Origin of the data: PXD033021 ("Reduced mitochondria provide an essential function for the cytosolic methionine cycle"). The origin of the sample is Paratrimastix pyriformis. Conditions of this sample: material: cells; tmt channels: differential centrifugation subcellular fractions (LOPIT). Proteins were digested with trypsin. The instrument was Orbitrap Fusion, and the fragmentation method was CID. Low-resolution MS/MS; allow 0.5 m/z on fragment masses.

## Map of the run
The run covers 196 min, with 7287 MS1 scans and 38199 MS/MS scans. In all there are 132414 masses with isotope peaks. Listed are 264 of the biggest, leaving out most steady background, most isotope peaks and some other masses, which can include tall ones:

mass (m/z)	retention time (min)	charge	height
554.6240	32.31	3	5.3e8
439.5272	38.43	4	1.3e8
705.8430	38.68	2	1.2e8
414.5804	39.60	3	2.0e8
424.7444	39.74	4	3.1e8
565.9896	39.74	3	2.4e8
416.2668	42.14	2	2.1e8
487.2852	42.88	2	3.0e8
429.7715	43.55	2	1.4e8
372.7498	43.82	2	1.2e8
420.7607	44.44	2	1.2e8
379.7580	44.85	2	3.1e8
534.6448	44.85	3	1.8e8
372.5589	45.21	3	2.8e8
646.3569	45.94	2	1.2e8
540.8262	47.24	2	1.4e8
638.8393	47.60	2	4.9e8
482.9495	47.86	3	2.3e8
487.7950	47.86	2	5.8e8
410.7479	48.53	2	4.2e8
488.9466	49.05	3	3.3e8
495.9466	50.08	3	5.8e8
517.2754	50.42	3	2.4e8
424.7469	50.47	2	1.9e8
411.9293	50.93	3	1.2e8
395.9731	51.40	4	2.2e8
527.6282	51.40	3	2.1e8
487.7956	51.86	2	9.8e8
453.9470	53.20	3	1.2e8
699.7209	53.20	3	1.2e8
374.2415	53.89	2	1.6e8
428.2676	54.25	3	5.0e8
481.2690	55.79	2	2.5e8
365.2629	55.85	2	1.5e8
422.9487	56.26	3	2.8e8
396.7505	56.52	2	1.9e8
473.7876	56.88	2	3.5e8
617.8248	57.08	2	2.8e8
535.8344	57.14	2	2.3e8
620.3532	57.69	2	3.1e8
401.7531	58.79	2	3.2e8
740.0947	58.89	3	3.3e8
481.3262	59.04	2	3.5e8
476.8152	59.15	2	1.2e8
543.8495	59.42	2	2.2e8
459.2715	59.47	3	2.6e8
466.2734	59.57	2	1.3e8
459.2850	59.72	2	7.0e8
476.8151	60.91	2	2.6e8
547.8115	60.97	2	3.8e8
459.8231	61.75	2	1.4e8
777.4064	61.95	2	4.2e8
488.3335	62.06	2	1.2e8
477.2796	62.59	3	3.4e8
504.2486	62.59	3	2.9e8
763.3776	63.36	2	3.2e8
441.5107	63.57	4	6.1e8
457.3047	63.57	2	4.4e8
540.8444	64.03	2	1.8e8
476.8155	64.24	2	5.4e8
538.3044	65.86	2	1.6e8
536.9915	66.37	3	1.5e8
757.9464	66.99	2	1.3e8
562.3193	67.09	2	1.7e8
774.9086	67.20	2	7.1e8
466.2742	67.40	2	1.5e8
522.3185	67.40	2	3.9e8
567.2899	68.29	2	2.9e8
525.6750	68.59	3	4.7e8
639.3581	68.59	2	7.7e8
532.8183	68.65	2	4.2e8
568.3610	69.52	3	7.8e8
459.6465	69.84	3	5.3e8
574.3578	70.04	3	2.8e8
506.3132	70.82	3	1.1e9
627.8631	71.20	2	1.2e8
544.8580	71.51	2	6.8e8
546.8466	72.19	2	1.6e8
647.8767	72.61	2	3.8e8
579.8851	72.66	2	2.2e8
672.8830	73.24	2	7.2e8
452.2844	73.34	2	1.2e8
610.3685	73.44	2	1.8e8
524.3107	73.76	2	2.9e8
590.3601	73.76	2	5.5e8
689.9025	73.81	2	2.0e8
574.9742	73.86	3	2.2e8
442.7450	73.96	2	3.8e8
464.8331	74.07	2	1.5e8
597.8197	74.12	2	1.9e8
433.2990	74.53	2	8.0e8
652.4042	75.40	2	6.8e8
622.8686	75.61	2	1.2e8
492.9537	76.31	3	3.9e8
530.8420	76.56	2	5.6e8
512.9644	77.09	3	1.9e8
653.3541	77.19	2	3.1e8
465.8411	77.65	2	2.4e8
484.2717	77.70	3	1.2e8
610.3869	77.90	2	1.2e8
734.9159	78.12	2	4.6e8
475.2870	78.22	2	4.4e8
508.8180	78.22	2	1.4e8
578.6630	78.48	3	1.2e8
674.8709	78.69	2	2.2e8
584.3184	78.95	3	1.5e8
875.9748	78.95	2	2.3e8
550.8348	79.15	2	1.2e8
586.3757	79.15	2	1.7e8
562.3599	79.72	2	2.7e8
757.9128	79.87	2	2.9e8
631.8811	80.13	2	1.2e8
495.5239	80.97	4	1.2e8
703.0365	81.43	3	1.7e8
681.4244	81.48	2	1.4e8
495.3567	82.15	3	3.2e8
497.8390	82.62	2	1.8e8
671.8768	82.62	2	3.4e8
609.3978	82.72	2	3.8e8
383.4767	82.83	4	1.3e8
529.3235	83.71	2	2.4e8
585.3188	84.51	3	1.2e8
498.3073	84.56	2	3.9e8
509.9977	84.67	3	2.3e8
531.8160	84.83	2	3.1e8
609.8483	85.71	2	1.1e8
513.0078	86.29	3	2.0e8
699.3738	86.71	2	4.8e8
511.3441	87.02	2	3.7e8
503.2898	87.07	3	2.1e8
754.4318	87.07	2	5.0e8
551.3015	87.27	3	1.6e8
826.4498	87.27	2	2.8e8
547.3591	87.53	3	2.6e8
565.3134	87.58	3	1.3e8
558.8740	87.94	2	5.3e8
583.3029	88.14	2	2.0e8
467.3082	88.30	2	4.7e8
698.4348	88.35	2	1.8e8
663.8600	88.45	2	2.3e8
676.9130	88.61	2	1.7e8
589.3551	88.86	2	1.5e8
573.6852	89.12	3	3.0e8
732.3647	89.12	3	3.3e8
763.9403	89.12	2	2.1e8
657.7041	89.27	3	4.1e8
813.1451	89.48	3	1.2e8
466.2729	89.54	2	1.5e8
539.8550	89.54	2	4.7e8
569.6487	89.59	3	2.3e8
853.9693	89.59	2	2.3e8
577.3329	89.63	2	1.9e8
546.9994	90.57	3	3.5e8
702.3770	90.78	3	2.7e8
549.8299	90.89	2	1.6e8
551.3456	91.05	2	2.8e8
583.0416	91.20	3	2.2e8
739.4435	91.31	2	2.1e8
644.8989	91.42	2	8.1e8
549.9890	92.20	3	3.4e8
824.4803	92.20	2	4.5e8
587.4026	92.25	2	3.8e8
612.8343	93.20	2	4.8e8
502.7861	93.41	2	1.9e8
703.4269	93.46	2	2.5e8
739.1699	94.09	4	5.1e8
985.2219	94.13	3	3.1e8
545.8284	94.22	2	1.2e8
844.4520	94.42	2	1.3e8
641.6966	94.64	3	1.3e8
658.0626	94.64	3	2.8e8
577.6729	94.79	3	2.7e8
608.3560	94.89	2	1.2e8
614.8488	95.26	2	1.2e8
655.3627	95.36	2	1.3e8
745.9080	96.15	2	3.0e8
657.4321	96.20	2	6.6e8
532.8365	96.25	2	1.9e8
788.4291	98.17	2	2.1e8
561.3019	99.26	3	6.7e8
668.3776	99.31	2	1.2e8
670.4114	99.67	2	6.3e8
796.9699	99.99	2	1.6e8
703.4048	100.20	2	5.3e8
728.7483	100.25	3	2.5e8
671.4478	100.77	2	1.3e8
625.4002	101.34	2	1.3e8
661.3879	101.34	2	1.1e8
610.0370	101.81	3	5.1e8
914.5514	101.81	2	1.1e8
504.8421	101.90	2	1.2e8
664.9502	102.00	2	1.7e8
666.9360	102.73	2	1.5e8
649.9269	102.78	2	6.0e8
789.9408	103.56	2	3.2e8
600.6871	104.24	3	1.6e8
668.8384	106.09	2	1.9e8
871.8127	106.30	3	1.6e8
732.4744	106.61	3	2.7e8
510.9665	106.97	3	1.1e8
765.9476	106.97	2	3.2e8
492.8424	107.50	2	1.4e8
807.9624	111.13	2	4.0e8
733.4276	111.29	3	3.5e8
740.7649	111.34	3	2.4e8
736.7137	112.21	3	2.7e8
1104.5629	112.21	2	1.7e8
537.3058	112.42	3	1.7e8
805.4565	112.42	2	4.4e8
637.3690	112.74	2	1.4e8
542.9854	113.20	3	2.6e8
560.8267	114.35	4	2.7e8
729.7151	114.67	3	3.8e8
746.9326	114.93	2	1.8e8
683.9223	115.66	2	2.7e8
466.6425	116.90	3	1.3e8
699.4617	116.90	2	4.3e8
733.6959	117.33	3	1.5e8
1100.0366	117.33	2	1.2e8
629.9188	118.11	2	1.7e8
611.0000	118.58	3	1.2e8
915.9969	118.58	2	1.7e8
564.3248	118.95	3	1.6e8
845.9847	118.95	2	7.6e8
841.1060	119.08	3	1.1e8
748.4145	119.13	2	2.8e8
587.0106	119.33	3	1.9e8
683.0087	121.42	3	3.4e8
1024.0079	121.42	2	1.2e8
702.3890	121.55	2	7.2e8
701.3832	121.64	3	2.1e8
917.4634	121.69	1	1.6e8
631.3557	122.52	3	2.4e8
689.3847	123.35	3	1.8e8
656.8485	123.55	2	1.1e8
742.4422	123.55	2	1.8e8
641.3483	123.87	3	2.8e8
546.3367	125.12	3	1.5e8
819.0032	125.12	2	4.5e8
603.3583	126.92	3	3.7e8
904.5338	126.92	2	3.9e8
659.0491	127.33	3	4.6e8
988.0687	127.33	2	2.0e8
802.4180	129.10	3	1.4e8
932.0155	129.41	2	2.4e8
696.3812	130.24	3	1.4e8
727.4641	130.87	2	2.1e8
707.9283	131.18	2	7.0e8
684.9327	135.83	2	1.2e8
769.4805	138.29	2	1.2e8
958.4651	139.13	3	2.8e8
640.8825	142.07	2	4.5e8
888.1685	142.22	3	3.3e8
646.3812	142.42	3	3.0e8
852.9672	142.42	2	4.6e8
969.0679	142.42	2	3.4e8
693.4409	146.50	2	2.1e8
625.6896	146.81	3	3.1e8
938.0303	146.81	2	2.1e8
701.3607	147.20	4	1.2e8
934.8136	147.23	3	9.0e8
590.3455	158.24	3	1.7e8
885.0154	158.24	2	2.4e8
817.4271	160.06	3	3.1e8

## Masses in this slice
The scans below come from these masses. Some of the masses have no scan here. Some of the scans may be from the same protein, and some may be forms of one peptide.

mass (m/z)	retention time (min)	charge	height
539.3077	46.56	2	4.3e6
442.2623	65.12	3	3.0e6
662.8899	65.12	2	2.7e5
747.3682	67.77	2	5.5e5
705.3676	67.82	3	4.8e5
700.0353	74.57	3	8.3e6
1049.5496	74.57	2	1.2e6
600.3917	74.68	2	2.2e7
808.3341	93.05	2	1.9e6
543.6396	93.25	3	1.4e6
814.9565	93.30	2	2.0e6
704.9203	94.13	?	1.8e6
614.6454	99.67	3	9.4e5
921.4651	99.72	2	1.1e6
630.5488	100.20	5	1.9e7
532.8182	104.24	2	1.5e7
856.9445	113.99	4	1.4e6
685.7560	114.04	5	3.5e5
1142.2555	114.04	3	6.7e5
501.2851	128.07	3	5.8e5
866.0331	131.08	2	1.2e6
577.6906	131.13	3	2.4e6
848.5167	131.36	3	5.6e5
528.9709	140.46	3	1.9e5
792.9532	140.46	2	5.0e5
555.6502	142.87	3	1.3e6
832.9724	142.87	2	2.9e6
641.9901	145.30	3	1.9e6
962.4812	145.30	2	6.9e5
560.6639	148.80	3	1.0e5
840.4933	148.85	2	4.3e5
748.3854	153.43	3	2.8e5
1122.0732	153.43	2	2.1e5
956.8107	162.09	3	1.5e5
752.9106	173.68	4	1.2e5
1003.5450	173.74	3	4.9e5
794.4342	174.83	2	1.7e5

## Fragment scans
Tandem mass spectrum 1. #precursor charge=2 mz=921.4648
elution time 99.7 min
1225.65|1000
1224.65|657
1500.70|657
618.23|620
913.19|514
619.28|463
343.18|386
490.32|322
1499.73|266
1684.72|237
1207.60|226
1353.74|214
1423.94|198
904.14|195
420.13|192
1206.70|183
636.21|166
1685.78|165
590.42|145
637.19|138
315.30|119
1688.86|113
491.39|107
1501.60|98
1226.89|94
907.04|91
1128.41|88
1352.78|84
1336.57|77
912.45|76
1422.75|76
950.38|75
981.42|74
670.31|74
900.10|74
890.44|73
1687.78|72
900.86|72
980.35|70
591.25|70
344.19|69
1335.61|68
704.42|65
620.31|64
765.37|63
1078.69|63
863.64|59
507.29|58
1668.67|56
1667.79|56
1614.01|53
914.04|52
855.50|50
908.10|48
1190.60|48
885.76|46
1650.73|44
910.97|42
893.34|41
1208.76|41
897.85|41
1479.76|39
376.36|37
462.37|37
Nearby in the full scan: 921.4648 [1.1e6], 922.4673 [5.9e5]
Peaks accounted for:
y11: 1224.65
b3: 618.23
b1: 343.18
b2: 490.32
y13: 1499.73
y11-NH3: 1207.60
y4: 420.13
b8: 1206.70
y6: 636.21
a3: 590.42
a1: 315.30
b2 M+1: 491.39
y12: 1352.78
parent-H2O++: 912.45
b10: 1422.75
y9: 980.35
y12-NH3: 1335.61
y7: 765.37
b13 M+1: 1668.67
b13: 1667.79
b13-NH3: 1650.73
y8: 893.34
y11-NH3 M+1: 1208.76
b11: 1479.76
a2: 462.37
First choice: (tmt)-IFQPFSQESEGSTR, 0.99
From: Ion-transporting P-type ATPase (PAPYR_4941, A0ABQ8UL26)

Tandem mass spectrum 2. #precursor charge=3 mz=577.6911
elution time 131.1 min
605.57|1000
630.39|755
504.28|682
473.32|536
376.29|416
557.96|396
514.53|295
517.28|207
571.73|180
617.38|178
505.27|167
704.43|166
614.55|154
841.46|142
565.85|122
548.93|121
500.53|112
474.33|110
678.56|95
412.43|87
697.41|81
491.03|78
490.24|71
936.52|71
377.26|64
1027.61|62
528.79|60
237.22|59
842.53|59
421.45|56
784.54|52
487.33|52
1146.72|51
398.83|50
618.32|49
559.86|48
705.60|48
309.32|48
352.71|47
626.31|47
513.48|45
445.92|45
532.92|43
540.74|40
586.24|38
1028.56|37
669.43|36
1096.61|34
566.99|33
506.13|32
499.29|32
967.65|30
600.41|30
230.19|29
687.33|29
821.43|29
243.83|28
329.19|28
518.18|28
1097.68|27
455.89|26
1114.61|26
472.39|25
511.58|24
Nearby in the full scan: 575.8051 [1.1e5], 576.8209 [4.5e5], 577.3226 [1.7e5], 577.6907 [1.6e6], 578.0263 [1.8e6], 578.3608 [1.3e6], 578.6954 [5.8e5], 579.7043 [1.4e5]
Peaks accounted for:
b10-H2O++: 605.57
y2: 504.28
y1: 376.29
b9++: 557.96
b8++: 514.53
parent-H2O+++: 571.73
y3: 617.38
y2 M+1: 505.27
y4: 704.43
b10++: 614.55
b7: 841.46
b9-H2O++: 548.93
b11++: 678.56
b7-H2O++: 412.43
b5: 697.41
y1 M+1: 377.26
b8: 1027.61
b7 M+1: 842.53
b6: 784.54
y3 M+1: 618.32
y4 M+1: 705.60
y4++: 352.71
b4: 626.31
b8 M+1: 1028.56
b9-H2O: 1096.61
b1: 329.19
b9-H2O M+1: 1097.68
b9: 1114.61
First choice: (tmt)-VALLASGWSLQK(tmt), 0.99
From: Ion-transporting P-type ATPase (PAPYR_4941, A0ABQ8UL26)

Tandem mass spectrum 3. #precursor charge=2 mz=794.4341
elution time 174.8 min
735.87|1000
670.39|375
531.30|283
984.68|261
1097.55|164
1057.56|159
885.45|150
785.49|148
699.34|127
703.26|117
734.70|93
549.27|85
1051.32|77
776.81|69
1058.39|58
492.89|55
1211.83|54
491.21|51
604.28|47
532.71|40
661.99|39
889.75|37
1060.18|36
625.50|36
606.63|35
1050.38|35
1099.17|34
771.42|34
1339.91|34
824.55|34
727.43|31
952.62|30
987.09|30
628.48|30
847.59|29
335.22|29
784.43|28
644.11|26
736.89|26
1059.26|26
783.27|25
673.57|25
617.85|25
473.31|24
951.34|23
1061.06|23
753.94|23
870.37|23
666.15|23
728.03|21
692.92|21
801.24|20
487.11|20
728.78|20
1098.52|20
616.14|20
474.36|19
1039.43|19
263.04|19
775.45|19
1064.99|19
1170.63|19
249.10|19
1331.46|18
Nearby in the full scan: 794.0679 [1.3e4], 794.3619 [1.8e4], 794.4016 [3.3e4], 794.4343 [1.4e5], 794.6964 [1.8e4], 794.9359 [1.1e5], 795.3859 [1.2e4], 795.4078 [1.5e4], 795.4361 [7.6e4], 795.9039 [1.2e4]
Peaks accounted for:
b3: 531.30
b7: 984.68
b8: 1097.55
y9: 1057.56
b6: 885.45
parent-H2O++: 785.49
b5: 699.34
y6: 703.26
y9 M+1: 1058.39
b9: 1211.83
y4: 491.21
y5: 604.28
b10: 1339.91
b4: 628.48
y4-H2O: 473.31
b8 M+1: 1098.52
y2: 249.10
First choice: (tmt)-GMIPAWVINQMV, 0.99
From: Phosphatidylcholine transfer protein (PAPYR_4442, A0ABQ8UKD8)

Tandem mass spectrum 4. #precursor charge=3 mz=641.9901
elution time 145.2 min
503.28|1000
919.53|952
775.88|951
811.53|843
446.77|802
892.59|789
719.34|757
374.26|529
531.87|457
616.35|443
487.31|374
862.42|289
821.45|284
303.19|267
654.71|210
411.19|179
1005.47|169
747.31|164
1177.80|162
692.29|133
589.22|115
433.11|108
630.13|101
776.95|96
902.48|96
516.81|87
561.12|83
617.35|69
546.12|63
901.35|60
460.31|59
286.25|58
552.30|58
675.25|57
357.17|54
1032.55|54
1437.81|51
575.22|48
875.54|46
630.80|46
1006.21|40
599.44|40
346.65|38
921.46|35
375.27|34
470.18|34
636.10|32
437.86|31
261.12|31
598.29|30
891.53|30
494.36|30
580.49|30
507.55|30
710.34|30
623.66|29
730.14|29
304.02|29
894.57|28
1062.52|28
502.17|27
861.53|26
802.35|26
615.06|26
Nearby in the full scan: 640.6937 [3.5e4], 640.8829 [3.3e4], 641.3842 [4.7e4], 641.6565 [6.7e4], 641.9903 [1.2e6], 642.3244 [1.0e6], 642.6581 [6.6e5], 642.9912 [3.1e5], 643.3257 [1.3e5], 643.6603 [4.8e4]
Peaks accounted for:
b7++: 503.28
y8: 919.53
b12++: 775.88
b13++: 811.53
b6++: 446.77
b6: 892.59
b11++: 719.34
y3: 374.26
b8++: 531.87
y5: 616.35
y4: 487.31
y7: 862.42
b5: 821.45
y2: 303.19
b10++: 654.71
b5++: 411.19
b7: 1005.47
y6: 747.31
b9: 1177.80
b4: 692.29
b9++: 589.22
y8-NH3: 902.48
y9++: 516.81
b3: 561.12
y5 M+1: 617.35
y8++: 460.31
y2-NH3: 286.25
y10++: 552.30
y3-NH3: 357.17
y9: 1032.55
b11: 1437.81
y3 M+1: 375.27
parent-H2O+++: 636.10
y5-H2O: 598.29
b7-H2O++: 494.36
b9-H2O++: 580.49
b11-H2O++: 710.34
b8: 1062.52
First choice: (tmt)-MSLMEALGDMEIAQR, 0.99
From: Poly [ADP-ribose] polymerase (PAPYR_5894, A0ABQ8UHS5)

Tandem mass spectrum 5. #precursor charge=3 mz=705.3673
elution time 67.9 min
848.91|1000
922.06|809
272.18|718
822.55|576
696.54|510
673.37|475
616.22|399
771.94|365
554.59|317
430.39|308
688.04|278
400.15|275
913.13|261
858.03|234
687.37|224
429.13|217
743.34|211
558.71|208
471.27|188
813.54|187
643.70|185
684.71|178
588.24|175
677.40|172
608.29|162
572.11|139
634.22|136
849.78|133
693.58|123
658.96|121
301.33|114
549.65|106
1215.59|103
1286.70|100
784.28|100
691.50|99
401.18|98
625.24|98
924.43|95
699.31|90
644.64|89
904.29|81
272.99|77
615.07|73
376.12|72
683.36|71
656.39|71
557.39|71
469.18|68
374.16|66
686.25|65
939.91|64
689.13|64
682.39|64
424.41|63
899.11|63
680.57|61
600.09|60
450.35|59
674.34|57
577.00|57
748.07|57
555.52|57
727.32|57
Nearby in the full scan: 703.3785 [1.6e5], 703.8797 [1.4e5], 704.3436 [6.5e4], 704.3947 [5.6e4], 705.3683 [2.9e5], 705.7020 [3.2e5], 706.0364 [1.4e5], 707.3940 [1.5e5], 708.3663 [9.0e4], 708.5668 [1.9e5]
Peaks accounted for:
b14-H2O++: 848.91
b15++: 922.06
y2: 272.18
y15++ or b13++: 822.55
b12++: 771.94
y3: 400.15
b15-H2O++: 913.13
b14++: 858.03
b5: 743.34
b8++: 558.71
y4 or b2: 471.27
b13-H2O++ or y15-H2O++: 813.54
b10++: 643.70
y12-H2O++: 677.40
b9++: 608.29
b8-H2O++: 549.65
b9: 1215.59
b10: 1286.70
y3 M+1: 401.18
y6-NH3: 683.36
b4: 656.39
y12++: 686.25
y6-H2O: 682.39
y8++: 450.35
First choice: (tmt)-LQQGSPEM(ox)VAQQTAQPR, 0.99
From: Enhancer of rudimentary (PAPYR_3460, A0ABQ8URT9)

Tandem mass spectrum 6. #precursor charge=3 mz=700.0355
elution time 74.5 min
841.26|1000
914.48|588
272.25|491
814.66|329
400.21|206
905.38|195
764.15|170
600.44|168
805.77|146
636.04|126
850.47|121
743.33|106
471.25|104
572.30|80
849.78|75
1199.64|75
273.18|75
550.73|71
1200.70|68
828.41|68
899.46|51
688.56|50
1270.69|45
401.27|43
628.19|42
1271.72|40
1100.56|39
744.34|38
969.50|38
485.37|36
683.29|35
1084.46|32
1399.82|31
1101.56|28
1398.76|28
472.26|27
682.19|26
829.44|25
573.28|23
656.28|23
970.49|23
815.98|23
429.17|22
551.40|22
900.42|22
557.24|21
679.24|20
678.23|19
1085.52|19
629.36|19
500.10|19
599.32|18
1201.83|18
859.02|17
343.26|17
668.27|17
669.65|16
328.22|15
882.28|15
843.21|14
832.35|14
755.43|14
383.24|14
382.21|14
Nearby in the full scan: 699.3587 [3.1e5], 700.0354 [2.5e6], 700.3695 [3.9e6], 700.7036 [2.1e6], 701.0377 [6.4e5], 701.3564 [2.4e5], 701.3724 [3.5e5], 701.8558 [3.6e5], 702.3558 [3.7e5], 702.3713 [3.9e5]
Relative to scan 5, this peptide measures about 16.00 Da lighter. Shared peaks include that scan's b4, b5, y2 and y3. Moved by the same mass, divided by the ion's charge: that scan's b8++ to 550.73, b9 to 1199.64, b9++ to 600.44, b10 to 1270.69, b10++ to 636.04.
Peaks accounted for:
b14-H2O++: 841.26
y2: 272.25
y15++ or b13++: 814.66
y3: 400.21
b15-H2O++ or b15-NH3++: 905.38
b12++: 764.15
b9++: 600.44
b10++: 636.04
b5: 743.33
y4 or b2: 471.25
y5: 572.30
b9: 1199.64
b8++: 550.73
b9 M+1: 1200.70
y7: 828.41
y8: 899.46
b10: 1270.69
y3 M+1: 401.27
b10 M+1: 1271.72
b8: 1100.56
b5 M+1: 744.34
b7: 969.50
y6-NH3: 683.29
b11 M+1: 1399.82
b8 M+1: 1101.56
b11: 1398.76
y7 M+1: 829.44
y5 M+1: 573.28
b4: 656.28
b7 M+1: 970.49
y8 M+1: 900.42
b3: 599.32
b1: 343.26
First choice: (tmt)-LQQGSPEMVAQQTAQPR, 0.99
From: Enhancer of rudimentary (PAPYR_3460, A0ABQ8URT9)

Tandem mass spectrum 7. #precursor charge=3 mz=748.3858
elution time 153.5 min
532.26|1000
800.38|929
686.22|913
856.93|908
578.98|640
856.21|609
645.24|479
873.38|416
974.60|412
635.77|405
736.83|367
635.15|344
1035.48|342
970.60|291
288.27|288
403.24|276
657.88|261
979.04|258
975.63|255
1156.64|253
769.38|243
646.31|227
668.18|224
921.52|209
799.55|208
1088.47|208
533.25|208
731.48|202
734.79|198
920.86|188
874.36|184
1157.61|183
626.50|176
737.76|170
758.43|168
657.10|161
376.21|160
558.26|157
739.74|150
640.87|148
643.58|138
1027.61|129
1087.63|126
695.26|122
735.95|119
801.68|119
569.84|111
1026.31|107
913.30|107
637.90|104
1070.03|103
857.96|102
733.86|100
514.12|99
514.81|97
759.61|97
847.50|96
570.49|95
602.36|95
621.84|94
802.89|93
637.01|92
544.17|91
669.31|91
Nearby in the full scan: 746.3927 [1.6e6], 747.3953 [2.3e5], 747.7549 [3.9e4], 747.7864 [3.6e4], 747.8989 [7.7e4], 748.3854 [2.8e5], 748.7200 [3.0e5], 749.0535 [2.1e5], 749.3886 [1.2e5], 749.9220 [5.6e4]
Peaks accounted for:
y4: 532.26
b14++: 800.38
b12++: 686.22
b15++: 856.93
b10++: 578.98
y5: 645.24
y7: 873.38
y8: 974.60
b11++: 635.77
b18++: 1035.48
b8: 970.60
y2: 288.27
y3: 403.24
y8 M+1: 975.63
b10: 1156.64
b5: 769.38
y5 M+1: 646.31
b4: 668.18
y4 M+1: 533.25
y7 M+1: 874.36
b10 M+1: 1157.61
b11-H2O++: 626.50
y6: 758.43
b9: 1027.61
y9: 1087.63
b7: 913.30
b9++ or y4-H2O: 514.12
y6 M+1: 759.61
y9++: 544.17
b4 M+1: 669.31
First choice: (tmt)-YAGFTSGGGELTDLIEDLR, 0.99
From: Uncharacterized protein (PAPYR_7889, A0ABQ8UIX3)

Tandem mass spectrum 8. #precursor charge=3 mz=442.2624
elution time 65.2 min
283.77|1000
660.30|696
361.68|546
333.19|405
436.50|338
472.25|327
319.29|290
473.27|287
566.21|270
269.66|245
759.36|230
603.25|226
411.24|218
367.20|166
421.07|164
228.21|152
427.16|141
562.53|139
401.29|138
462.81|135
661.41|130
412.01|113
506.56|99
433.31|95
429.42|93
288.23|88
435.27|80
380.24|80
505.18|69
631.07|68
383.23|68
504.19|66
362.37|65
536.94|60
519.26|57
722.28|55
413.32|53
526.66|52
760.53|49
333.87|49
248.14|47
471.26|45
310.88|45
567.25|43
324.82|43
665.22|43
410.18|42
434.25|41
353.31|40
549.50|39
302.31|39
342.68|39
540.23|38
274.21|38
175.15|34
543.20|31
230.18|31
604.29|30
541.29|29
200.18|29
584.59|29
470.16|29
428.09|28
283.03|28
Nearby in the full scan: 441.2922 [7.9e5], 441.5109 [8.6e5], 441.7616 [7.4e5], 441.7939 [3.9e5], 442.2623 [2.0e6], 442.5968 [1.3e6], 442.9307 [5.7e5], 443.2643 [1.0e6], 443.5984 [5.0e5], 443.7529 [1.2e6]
Peaks accounted for:
b3++: 283.77
y6: 660.30
b5++: 361.68
b4++: 333.19
parent-H2O+++: 436.50
y4: 472.25
b3: 566.21
y7: 759.36
y5: 603.25
b1: 367.20
b6++: 427.16
y3: 401.29
b7++: 462.81
y6 M+1: 661.41
y2: 288.23
y7++: 380.24
y3-H2O: 383.23
b8++: 519.26
b5: 722.28
y7 M+1: 760.53
b3 M+1: 567.25
b4: 665.22
a2: 410.18
y1: 175.15
y5 M+1: 604.29
First choice: (tmt)-HAQVGMALLR, 0.99
From: Ion-transporting P-type ATPase (PAPYR_4941, A0ABQ8UL26)

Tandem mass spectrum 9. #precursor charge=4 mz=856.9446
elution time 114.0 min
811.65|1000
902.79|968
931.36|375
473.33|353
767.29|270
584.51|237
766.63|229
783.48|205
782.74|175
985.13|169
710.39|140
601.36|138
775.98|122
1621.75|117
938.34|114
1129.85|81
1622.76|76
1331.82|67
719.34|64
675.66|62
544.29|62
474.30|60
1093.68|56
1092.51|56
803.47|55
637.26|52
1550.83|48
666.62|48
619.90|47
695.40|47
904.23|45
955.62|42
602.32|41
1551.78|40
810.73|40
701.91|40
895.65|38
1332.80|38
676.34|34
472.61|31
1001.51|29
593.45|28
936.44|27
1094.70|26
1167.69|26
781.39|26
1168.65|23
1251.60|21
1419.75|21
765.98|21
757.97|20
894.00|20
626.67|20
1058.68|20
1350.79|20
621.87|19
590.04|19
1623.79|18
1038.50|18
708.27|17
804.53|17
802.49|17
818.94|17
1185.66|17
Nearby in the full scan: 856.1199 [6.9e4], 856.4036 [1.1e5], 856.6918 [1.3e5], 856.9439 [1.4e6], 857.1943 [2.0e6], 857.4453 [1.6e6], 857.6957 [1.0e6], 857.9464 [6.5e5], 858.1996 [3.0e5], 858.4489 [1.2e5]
Peaks accounted for:
b13++: 811.65
y18++: 902.79
b16++: 931.36
y2: 473.33
y10++: 584.51
y15++: 782.74
y4: 601.36
b12++: 775.98
b13: 1621.75
y19++: 938.34
b21++: 1129.85
b13 M+1: 1622.76
y3: 544.29
y2 M+1: 474.30
y6: 803.47
b12: 1550.83
y11++: 619.90
y8-H2O: 955.62
y4 M+1: 602.32
b12 M+1: 1551.78
b15++: 895.65
y10: 1167.69
b5: 781.39
y10 M+1: 1168.65
b9: 1251.60
y6 M+1: 804.53
First choice: (tmt)-SGYEDPDEEVSLAPAAPASAAPPAVTTGAPK(tmt), 0.99
From: Ion-transporting P-type ATPase (PAPYR_4941, A0ABQ8UL26)

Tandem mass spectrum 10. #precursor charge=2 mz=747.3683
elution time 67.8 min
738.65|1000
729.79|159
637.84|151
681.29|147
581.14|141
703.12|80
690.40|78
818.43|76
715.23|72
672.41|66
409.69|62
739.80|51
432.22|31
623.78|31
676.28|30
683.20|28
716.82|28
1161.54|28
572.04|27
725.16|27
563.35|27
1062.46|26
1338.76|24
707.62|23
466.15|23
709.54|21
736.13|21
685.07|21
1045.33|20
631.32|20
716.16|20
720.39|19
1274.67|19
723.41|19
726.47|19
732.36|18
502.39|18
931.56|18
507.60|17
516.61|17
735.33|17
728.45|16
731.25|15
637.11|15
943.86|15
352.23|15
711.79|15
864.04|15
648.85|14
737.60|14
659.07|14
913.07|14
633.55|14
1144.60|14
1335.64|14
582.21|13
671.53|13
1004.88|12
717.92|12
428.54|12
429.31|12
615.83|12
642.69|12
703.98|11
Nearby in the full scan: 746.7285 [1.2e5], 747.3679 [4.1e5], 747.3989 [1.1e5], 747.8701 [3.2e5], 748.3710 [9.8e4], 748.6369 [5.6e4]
Peaks accounted for:
parent-H2O++: 738.65
b9++: 637.84
b10++: 681.29
b8++: 581.14
b4: 703.12
b5: 818.43
b5++: 409.69
b2: 432.22
y6: 676.28
b8: 1161.54
y5: 563.35
y9: 1062.46
y9-NH3: 1045.33
b4 M+1: 703.98
First choice: (tmt)-SDRDDLTELSN, 0.99
From: Poly [ADP-ribose] polymerase (PAPYR_5894, A0ABQ8UHS5)

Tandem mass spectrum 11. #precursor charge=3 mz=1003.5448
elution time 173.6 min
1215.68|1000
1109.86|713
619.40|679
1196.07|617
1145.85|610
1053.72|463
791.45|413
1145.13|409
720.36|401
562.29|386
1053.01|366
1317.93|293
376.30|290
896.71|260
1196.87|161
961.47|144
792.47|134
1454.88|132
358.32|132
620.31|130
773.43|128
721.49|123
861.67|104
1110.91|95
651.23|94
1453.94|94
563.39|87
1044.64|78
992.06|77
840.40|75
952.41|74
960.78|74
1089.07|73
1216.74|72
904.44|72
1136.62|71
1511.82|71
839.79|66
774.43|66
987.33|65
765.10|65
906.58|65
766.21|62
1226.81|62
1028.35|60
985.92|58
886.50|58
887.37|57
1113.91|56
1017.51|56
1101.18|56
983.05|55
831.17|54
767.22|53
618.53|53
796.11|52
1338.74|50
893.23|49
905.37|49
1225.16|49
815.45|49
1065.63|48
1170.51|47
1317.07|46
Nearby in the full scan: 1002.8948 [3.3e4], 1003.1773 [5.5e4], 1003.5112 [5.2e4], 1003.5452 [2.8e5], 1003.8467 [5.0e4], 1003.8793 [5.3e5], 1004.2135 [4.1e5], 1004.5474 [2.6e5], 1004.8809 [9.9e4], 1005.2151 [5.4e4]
Peaks accounted for:
b19++: 1109.86
y3: 619.40
b21++: 1196.07
y5: 791.45
b20++: 1145.13
y4: 720.36
y2: 562.29
b18++: 1053.01
y1: 376.30
b15++: 896.71
b16++: 961.47
y5 M+1: 792.47
b1 or y1-H2O: 358.32
y3 M+1: 620.31
y5-H2O: 773.43
y4 M+1: 721.49
y2 M+1: 563.39
b7: 952.41
y6: 904.44
y6-H2O: 886.50
y7: 1017.51
b10: 1338.74
y6 M+1: 905.37
b8: 1065.63
First choice: (tmt)-QPPVDGELC(cam)LDGPALEALLATGWK(tmt), 0.99
From: Ion-transporting P-type ATPase (PAPYR_4941, A0ABQ8UL26)

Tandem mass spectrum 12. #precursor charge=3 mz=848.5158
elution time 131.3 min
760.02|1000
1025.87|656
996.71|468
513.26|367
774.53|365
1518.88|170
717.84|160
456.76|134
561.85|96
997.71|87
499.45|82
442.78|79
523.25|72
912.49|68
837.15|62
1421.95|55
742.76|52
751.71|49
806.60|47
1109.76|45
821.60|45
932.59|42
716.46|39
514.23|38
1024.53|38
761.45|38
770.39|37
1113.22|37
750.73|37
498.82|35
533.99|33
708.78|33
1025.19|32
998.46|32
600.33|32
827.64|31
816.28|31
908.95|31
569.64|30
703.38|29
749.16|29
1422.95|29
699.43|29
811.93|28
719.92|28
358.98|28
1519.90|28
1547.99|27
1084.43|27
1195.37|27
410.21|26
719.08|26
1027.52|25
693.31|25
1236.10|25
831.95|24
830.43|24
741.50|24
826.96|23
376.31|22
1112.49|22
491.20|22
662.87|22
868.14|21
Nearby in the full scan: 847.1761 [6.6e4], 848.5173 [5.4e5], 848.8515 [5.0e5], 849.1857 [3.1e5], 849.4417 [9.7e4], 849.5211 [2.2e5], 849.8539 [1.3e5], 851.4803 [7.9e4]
Peaks accounted for:
y14++: 760.02
b5: 1025.87
y9: 996.71
b5++: 513.26
b10++: 774.53
y14: 1518.88
b9++: 717.84
b4++: 456.76
b6++: 561.85
y9 M+1: 997.71
y13: 1421.95
y10: 1109.76
b2: 716.46
y9++: 498.82
y5: 600.33
y13 M+1: 1422.95
y14 M+1: 1519.90
b10: 1547.99
y12++: 662.87
First choice: (tmt)-EK(tmt)PVIPPSQLPEAVQALIR, 0.99
From: Poly [ADP-ribose] polymerase (PAPYR_5894, A0ABQ8UHS5)

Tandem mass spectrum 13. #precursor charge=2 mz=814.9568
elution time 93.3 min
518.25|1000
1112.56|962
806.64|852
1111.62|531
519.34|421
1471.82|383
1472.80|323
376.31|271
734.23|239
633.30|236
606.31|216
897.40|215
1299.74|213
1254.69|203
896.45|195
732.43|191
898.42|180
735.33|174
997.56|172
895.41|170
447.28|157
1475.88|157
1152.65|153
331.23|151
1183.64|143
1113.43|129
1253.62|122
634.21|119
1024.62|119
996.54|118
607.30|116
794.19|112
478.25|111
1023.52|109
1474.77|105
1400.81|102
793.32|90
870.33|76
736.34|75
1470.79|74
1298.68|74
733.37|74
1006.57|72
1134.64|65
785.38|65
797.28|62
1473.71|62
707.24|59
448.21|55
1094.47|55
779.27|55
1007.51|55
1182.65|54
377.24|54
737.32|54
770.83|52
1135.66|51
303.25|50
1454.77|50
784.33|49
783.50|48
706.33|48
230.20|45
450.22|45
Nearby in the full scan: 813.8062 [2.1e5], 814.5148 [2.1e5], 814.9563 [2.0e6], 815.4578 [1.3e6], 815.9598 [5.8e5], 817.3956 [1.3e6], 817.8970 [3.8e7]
Peaks accounted for:
y3: 518.25
b7: 1111.62
y3 M+1: 519.34
y1: 376.31
b4: 734.23
y4: 633.30
b3: 606.31
b5: 897.40
y5: 732.43
y6: 895.41
y2: 447.28
b1: 331.23
b9: 1253.62
y4 M+1: 634.21
b6: 996.54
b2: 478.25
y7: 1023.52
y9: 1298.68
y5 M+1: 733.37
y7-NH3: 1006.57
y8-NH3: 1134.64
b7-NH3: 1094.47
y7-NH3 M+1: 1007.51
b8: 1182.65
y1 M+1: 377.24
y8-NH3 M+1: 1135.66
a1: 303.25
a4: 706.33
a2: 450.22
First choice: (tmt)-TFQQYVDAAK(tmt), 0.99
From: Ion-transporting P-type ATPase (PAPYR_4941, A0ABQ8UL26)

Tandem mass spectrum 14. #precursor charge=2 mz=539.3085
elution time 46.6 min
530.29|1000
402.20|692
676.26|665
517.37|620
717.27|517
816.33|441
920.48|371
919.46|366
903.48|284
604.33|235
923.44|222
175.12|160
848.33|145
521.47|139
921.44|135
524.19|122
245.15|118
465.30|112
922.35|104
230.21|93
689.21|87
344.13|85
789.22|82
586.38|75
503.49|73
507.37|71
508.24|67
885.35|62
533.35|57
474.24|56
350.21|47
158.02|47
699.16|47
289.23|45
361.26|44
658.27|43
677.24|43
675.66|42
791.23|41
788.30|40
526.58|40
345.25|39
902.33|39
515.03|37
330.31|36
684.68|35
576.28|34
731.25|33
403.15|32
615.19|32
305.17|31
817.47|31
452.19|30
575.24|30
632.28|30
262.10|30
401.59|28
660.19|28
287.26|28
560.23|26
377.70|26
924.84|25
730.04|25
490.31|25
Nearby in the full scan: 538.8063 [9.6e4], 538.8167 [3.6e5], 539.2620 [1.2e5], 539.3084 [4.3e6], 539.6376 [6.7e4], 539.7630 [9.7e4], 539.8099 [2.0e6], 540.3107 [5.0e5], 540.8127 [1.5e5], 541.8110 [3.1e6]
Peaks accounted for:
parent-H2O++: 530.29
b2: 402.20
y6: 676.26
b5: 717.27
b6: 816.33
b7: 903.48
b4: 604.33
y1: 175.12
y2-NH3: 245.15
y3-NH3: 344.13
b4-H2O: 586.38
y4: 474.24
y1-NH3: 158.02
y3: 361.26
y6 M+1: 677.24
b2 M+1: 403.15
b6 M+1: 817.47
y5: 575.24
y2: 262.10
b1: 287.26
First choice: (tmt)-GDTTIVSR, 0.99
From: Ion-transporting P-type ATPase (PAPYR_4941, A0ABQ8UL26)

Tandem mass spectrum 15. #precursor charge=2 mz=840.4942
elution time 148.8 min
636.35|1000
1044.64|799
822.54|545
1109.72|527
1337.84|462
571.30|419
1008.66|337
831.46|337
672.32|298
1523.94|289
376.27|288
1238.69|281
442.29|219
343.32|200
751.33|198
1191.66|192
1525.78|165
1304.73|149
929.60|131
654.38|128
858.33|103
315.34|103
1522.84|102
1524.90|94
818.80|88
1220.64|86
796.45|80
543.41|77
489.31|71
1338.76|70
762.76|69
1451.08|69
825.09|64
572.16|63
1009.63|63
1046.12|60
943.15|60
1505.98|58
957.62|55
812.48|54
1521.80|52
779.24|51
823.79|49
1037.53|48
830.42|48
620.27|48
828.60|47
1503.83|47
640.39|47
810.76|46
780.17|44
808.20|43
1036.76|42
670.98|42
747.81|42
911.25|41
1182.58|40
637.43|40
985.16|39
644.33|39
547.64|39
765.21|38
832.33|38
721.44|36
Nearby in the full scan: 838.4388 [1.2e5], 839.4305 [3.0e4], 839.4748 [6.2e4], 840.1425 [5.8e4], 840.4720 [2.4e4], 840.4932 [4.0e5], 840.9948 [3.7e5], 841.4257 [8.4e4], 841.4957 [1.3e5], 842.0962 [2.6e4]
Peaks accounted for:
y3: 636.35
b7: 1044.64
y5: 822.54
y7: 1109.72
y9: 1337.84
b3: 571.30
y6: 1008.66
parent-H2O++: 831.46
b4: 672.32
y1: 376.27
y8: 1238.69
b2: 442.29
b1: 343.32
y4: 751.33
b8: 1191.66
b9: 1304.73
b6: 929.60
b4-H2O: 654.38
b5: 858.33
a1: 315.34
y8-H2O: 1220.64
a3: 543.41
y2: 489.31
y9 M+1: 1338.76
b3 M+1: 572.16
y6 M+1: 1009.63
y3 M+1: 637.43
a4: 644.33
First choice: (tmt)-IVETWADFLK(tmt), 0.99
From: Uncharacterized protein (PAPYR_7889, A0ABQ8UIX3)

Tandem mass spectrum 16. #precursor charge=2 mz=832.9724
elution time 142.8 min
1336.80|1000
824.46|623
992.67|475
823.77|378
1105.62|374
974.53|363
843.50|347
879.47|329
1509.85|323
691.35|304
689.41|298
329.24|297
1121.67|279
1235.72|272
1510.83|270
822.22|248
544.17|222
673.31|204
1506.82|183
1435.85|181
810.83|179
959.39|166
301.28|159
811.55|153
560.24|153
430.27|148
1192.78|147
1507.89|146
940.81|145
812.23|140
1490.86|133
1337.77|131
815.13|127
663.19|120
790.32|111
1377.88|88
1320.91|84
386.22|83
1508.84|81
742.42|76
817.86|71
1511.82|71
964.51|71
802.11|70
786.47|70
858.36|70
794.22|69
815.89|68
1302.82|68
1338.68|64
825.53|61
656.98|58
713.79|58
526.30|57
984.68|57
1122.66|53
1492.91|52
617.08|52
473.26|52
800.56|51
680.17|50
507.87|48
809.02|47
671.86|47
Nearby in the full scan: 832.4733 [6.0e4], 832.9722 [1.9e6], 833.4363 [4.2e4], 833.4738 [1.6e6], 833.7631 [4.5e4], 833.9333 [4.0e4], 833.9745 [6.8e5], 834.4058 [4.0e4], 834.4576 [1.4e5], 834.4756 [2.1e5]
Peaks accounted for:
y12: 1336.80
b7: 992.67
parent-H2O++: 823.77
b8: 1105.62
y9: 974.53
y8: 843.50
b6: 879.47
b4: 691.35
b1: 329.24
y10: 1121.67
y11: 1235.72
b5: 822.22
b3: 544.17
y6 or b4-H2O: 673.31
a1: 301.28
y5: 560.24
b2: 430.27
b9: 1192.78
b12: 1490.86
y12 M+1: 1337.77
b11: 1377.88
b10: 1320.91
a7: 964.51
y7: 786.47
b10-H2O: 1302.82
b3-H2O: 526.30
y10 M+1: 1122.66
y4: 473.26
First choice: (tmt)-VTNFMGILSQGLR, 0.99
From: Poly [ADP-ribose] polymerase (PAPYR_5894, A0ABQ8UHS5)

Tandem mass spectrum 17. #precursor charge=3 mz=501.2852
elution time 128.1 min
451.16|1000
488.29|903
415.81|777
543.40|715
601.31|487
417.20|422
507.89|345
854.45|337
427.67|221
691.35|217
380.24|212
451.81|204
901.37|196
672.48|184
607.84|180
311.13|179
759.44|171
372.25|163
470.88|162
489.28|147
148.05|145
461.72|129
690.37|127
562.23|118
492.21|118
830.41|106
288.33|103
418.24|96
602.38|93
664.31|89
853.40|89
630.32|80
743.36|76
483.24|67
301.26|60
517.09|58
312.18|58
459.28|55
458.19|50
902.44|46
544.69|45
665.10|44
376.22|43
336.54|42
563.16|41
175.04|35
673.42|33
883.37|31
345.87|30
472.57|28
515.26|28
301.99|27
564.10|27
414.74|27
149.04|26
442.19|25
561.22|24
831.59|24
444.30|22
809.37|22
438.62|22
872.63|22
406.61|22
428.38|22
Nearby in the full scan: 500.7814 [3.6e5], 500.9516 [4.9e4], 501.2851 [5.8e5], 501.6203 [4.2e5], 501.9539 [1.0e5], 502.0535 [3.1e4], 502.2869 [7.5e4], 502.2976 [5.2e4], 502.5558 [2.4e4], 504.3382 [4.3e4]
Peaks accounted for:
b7++: 451.16
y4: 488.29
b6++: 415.81
b9++: 543.40
y5: 601.31
y3: 417.20
b8++: 507.89
b5++: 380.24
b7: 901.37
y6: 672.48
b10++: 607.84
b5: 759.44
y7++: 372.25
b6: 830.41
y2: 288.33
y3 M+1: 418.24
b11++: 664.31
b4: 630.32
y7: 743.36
y5++: 301.26
b7 M+1: 902.44
y1: 175.04
y6 M+1: 673.42
b7-H2O++: 442.19
b6 M+1: 831.59
First choice: (tmt)-TADLEAALAELR, 0.99
From: Ion-transporting P-type ATPase (PAPYR_4941, A0ABQ8UL26)

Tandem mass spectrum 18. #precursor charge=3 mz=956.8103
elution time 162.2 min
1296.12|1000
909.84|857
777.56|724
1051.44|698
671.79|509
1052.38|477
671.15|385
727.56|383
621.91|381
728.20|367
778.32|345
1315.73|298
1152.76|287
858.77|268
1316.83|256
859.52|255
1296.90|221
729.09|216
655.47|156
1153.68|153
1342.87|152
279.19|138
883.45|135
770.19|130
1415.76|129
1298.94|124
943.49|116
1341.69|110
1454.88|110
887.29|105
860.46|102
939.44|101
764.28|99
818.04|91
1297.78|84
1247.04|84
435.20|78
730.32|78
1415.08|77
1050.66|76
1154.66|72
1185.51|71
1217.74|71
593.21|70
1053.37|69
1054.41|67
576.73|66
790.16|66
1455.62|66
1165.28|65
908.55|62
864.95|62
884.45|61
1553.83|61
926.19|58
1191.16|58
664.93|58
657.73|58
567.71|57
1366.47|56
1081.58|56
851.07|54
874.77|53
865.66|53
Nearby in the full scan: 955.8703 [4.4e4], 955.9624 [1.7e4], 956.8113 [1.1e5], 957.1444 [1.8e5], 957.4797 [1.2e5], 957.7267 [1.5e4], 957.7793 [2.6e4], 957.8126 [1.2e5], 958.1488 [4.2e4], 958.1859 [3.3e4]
Peaks accounted for:
b21++: 1296.12
b14++: 909.84
b12++: 777.56
y9: 1051.44
y9 M+1: 1052.38
b11++: 727.56
b9++: 621.91
y11: 1315.73
y10: 1152.76
b13++: 858.77
y11 M+1: 1316.83
y5: 655.47
y10 M+1: 1153.68
y2: 279.19
y7: 883.45
y6: 770.19
b10: 1341.69
b11: 1454.88
b6: 939.44
y13++: 764.28
y3: 435.20
b8: 1185.51
b20++: 1217.74
y7 M+1: 884.45
b12: 1553.83
First choice: (tmt)-YVDGFQDMGVLVYTPAIDGYRPY, 0.99
From: Enhancer of rudimentary (PAPYR_3460, A0ABQ8URT9)

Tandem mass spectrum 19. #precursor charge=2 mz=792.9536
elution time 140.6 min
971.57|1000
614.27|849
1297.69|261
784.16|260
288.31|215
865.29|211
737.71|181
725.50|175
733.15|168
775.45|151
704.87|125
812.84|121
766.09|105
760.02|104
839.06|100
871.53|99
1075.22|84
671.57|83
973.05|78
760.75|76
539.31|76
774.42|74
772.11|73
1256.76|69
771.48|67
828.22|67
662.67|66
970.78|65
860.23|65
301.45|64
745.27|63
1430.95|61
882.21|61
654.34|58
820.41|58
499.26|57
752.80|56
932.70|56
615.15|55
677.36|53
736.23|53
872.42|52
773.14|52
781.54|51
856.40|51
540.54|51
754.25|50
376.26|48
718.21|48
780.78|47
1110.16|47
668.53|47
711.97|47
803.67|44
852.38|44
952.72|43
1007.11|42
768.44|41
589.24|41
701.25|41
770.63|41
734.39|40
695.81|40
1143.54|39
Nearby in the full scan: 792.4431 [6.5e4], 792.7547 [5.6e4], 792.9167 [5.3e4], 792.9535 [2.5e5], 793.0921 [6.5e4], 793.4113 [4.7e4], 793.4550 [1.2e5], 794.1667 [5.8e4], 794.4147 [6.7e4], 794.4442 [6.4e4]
Peaks accounted for:
b7: 971.57
y5: 614.27
b10: 1297.69
parent-H2O++: 784.16
y2: 288.31
b5: 725.50
y11: 1256.76
y5 M+1: 615.15
b6: 856.40
y10: 1143.54
First choice: (tmt)-VLGLLMDPNDIR, 0.99
From: DNA-directed RNA polymerase II subunit RPB7 (PAPYR_3274, A0ABQ8UN72)

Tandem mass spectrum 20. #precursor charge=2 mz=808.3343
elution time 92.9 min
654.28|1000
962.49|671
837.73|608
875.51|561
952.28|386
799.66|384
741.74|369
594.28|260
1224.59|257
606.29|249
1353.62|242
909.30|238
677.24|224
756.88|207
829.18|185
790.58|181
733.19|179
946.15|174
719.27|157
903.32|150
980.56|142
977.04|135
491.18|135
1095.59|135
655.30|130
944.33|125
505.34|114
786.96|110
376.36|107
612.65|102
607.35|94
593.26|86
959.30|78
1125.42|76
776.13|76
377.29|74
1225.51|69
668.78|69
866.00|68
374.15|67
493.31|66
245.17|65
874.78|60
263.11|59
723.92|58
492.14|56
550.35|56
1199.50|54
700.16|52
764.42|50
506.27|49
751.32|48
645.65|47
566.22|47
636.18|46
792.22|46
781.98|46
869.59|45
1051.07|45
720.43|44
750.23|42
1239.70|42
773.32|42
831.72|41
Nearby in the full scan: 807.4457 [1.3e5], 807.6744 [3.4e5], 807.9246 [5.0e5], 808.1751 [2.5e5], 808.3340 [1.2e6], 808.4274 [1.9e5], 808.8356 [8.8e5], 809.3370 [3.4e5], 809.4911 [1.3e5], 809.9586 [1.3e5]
Peaks accounted for:
b3: 654.28
y8 or b6-H2O: 962.49
parent-H2O++: 799.66
b8: 1224.59
b9: 1353.62
y6-NH3: 733.19
b6: 980.56
b7: 1095.59
b3 M+1: 655.30
y8-H2O: 944.33
y9: 1125.42
b1: 377.29
b8 M+1: 1225.51
y3-H2O: 374.15
y2-H2O: 245.17
y2: 263.11
b4: 751.32
y5: 636.18
y6: 750.23
First choice: (tmt)-FNYPDNDEEED, 0.99
From: Poly [ADP-ribose] polymerase (PAPYR_5894, A0ABQ8UHS5)

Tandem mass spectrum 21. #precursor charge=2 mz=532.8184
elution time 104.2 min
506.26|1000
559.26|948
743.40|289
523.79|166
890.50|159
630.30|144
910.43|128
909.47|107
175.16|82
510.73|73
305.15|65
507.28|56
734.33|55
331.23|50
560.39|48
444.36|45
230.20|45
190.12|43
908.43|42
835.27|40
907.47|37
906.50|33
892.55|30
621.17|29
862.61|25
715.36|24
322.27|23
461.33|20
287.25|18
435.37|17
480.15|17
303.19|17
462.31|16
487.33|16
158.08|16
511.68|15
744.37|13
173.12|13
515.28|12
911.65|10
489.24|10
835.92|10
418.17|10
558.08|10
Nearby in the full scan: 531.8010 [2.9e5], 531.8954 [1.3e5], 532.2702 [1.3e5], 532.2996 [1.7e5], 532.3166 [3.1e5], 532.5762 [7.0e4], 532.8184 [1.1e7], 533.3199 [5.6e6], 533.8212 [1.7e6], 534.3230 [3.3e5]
Peaks accounted for:
y4: 506.26
b3: 559.26
b5: 743.40
parent-H2O++: 523.79
b6: 890.50
b4: 630.30
y1: 175.16
y2-NH3: 305.15
y4 M+1: 507.28
y6: 734.33
b1: 331.23
b3 M+1: 560.39
b2: 444.36
y5: 621.17
a5: 715.36
y2: 322.27
a1: 303.19
b5 M+1: 744.37
First choice: (tmt)-TLDALFR, 0.99
From: Enhancer of rudimentary (PAPYR_3460, A0ABQ8URT9)

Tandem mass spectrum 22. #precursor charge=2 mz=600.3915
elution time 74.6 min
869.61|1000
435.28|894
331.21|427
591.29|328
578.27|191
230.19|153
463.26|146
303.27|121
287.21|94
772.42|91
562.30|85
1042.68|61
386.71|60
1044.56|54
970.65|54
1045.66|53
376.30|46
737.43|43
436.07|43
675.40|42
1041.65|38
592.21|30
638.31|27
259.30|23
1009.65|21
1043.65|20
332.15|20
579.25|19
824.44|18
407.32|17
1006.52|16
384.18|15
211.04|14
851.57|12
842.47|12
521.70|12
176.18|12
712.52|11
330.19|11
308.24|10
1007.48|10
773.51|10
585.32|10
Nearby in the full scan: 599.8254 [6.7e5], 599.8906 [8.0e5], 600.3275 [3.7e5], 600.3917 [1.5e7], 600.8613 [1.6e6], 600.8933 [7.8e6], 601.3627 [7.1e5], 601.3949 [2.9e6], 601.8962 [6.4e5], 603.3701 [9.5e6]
Peaks accounted for:
y6: 869.61
y6++: 435.28
b1: 331.21
parent-H2O++: 591.29
y2: 463.26
a1: 303.27
y5: 772.42
y3: 562.30
y5++: 386.71
y1: 376.30
b5: 737.43
y4: 675.40
b4: 638.31
b6: 824.44
y5 M+1: 773.51
First choice: (tmt)-TPPLVSK(tmt), 0.95
From: Phosphatidylcholine transfer protein (PAPYR_4442, A0ABQ8UKD8)

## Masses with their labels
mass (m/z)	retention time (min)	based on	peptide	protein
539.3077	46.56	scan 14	(tmt)-GDTTIVSR	Ion-transporting P-type ATPase (A0ABQ8UL26)
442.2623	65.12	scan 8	(tmt)-HAQVGMALLR	Ion-transporting P-type ATPase (A0ABQ8UL26)
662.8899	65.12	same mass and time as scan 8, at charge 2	(tmt)-HAQVGMALLR	Ion-transporting P-type ATPase (A0ABQ8UL26)
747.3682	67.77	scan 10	(tmt)-SDRDDLTELSN	Poly [ADP-ribose] polymerase (A0ABQ8UHS5)
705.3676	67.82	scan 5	(tmt)-LQQGSPEM(ox)VAQQTAQPR	Enhancer of rudimentary (A0ABQ8URT9)
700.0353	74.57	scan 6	(tmt)-LQQGSPEMVAQQTAQPR	Enhancer of rudimentary (A0ABQ8URT9)
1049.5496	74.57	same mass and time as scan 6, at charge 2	(tmt)-LQQGSPEMVAQQTAQPR	Enhancer of rudimentary (A0ABQ8URT9)
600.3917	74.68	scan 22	(tmt)-TPPLVSK(tmt)	Phosphatidylcholine transfer protein (A0ABQ8UKD8)
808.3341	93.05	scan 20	(tmt)-FNYPDNDEEED	Poly [ADP-ribose] polymerase (A0ABQ8UHS5)
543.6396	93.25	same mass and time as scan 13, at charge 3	(tmt)-TFQQYVDAAK(tmt)	Ion-transporting P-type ATPase (A0ABQ8UL26)
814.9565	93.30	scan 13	(tmt)-TFQQYVDAAK(tmt)	Ion-transporting P-type ATPase (A0ABQ8UL26)
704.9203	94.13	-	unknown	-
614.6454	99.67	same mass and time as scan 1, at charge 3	(tmt)-IFQPFSQESEGSTR	Ion-transporting P-type ATPase (A0ABQ8UL26)
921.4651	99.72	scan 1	(tmt)-IFQPFSQESEGSTR	Ion-transporting P-type ATPase (A0ABQ8UL26)
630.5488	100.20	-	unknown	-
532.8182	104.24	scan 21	(tmt)-TLDALFR	Enhancer of rudimentary (A0ABQ8URT9)
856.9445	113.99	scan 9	(tmt)-SGYEDPDEEVSLAPAAPASAAPPAVTTGAPK(tmt)	Ion-transporting P-type ATPase (A0ABQ8UL26)
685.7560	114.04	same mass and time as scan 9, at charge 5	(tmt)-SGYEDPDEEVSLAPAAPASAAPPAVTTGAPK(tmt)	Ion-transporting P-type ATPase (A0ABQ8UL26)
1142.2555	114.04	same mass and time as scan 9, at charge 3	(tmt)-SGYEDPDEEVSLAPAAPASAAPPAVTTGAPK(tmt)	Ion-transporting P-type ATPase (A0ABQ8UL26)
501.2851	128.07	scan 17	(tmt)-TADLEAALAELR	Ion-transporting P-type ATPase (A0ABQ8UL26)
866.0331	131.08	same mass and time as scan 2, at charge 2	(tmt)-VALLASGWSLQK(tmt)	Ion-transporting P-type ATPase (A0ABQ8UL26)
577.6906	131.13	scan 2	(tmt)-VALLASGWSLQK(tmt)	Ion-transporting P-type ATPase (A0ABQ8UL26)
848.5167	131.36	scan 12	(tmt)-EK(tmt)PVIPPSQLPEAVQALIR	Poly [ADP-ribose] polymerase (A0ABQ8UHS5)
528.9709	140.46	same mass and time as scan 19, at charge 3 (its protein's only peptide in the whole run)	(tmt)-VLGLLMDPNDIR	DNA-directed RNA polymerase II subunit RPB7 (A0ABQ8UN72) (rests on one peptide)
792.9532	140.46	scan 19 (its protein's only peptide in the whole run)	(tmt)-VLGLLMDPNDIR	DNA-directed RNA polymerase II subunit RPB7 (A0ABQ8UN72) (rests on one peptide)
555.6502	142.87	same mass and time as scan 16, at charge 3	(tmt)-VTNFMGILSQGLR	Poly [ADP-ribose] polymerase (A0ABQ8UHS5)
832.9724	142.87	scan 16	(tmt)-VTNFMGILSQGLR	Poly [ADP-ribose] polymerase (A0ABQ8UHS5)
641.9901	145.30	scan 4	(tmt)-MSLMEALGDMEIAQR	Poly [ADP-ribose] polymerase (A0ABQ8UHS5)
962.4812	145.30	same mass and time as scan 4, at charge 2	(tmt)-MSLMEALGDMEIAQR	Poly [ADP-ribose] polymerase (A0ABQ8UHS5)
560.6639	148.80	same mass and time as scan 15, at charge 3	(tmt)-IVETWADFLK(tmt)	Uncharacterized protein (A0ABQ8UIX3)
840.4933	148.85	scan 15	(tmt)-IVETWADFLK(tmt)	Uncharacterized protein (A0ABQ8UIX3)
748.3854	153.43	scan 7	(tmt)-YAGFTSGGGELTDLIEDLR	Uncharacterized protein (A0ABQ8UIX3)
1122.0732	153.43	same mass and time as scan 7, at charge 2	(tmt)-YAGFTSGGGELTDLIEDLR	Uncharacterized protein (A0ABQ8UIX3)
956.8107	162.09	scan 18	(tmt)-YVDGFQDMGVLVYTPAIDGYRPY	Enhancer of rudimentary (A0ABQ8URT9)
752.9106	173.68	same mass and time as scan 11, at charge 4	(tmt)-QPPVDGELC(cam)LDGPALEALLATGWK(tmt)	Ion-transporting P-type ATPase (A0ABQ8UL26)
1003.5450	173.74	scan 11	(tmt)-QPPVDGELC(cam)LDGPALEALLATGWK(tmt)	Ion-transporting P-type ATPase (A0ABQ8UL26)
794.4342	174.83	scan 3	(tmt)-GMIPAWVINQMV	Phosphatidylcholine transfer protein (A0ABQ8UKD8)

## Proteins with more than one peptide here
- Scans 1, 2, 8, 9, 11, 13, 14 and 17: 8 peptides of Ion-transporting P-type ATPase (PAPYR_4941, A0ABQ8UL26). These scans cover residues 105-145, 563-582, 765-788, 836-845, 1644-1655 and 1913-1926 of its 3622 residues.
- Scans 3 and 22: 2 peptides of Phosphatidylcholine transfer protein (PAPYR_4442, A0ABQ8UKD8). These scans cover residues 252-258 and 326-337 of its 369 residues.
- Scans 4, 10, 12, 16 and 20: 5 peptides of Poly [ADP-ribose] polymerase (PAPYR_5894, A0ABQ8UHS5). These scans cover residues 126-144, 194-204, 291-305, 395-407 and 536-546 of its 546 residues.
- Scans 5, 6, 18 and 21: 3 peptides of Enhancer of rudimentary (PAPYR_3460, A0ABQ8URT9). These scans cover residues 50-96 of its 117 residues.
- Scans 7 and 15: 2 peptides of Uncharacterized protein (PAPYR_7889, A0ABQ8UIX3). These scans cover residues 148-157 and 631-649 of its 662 residues.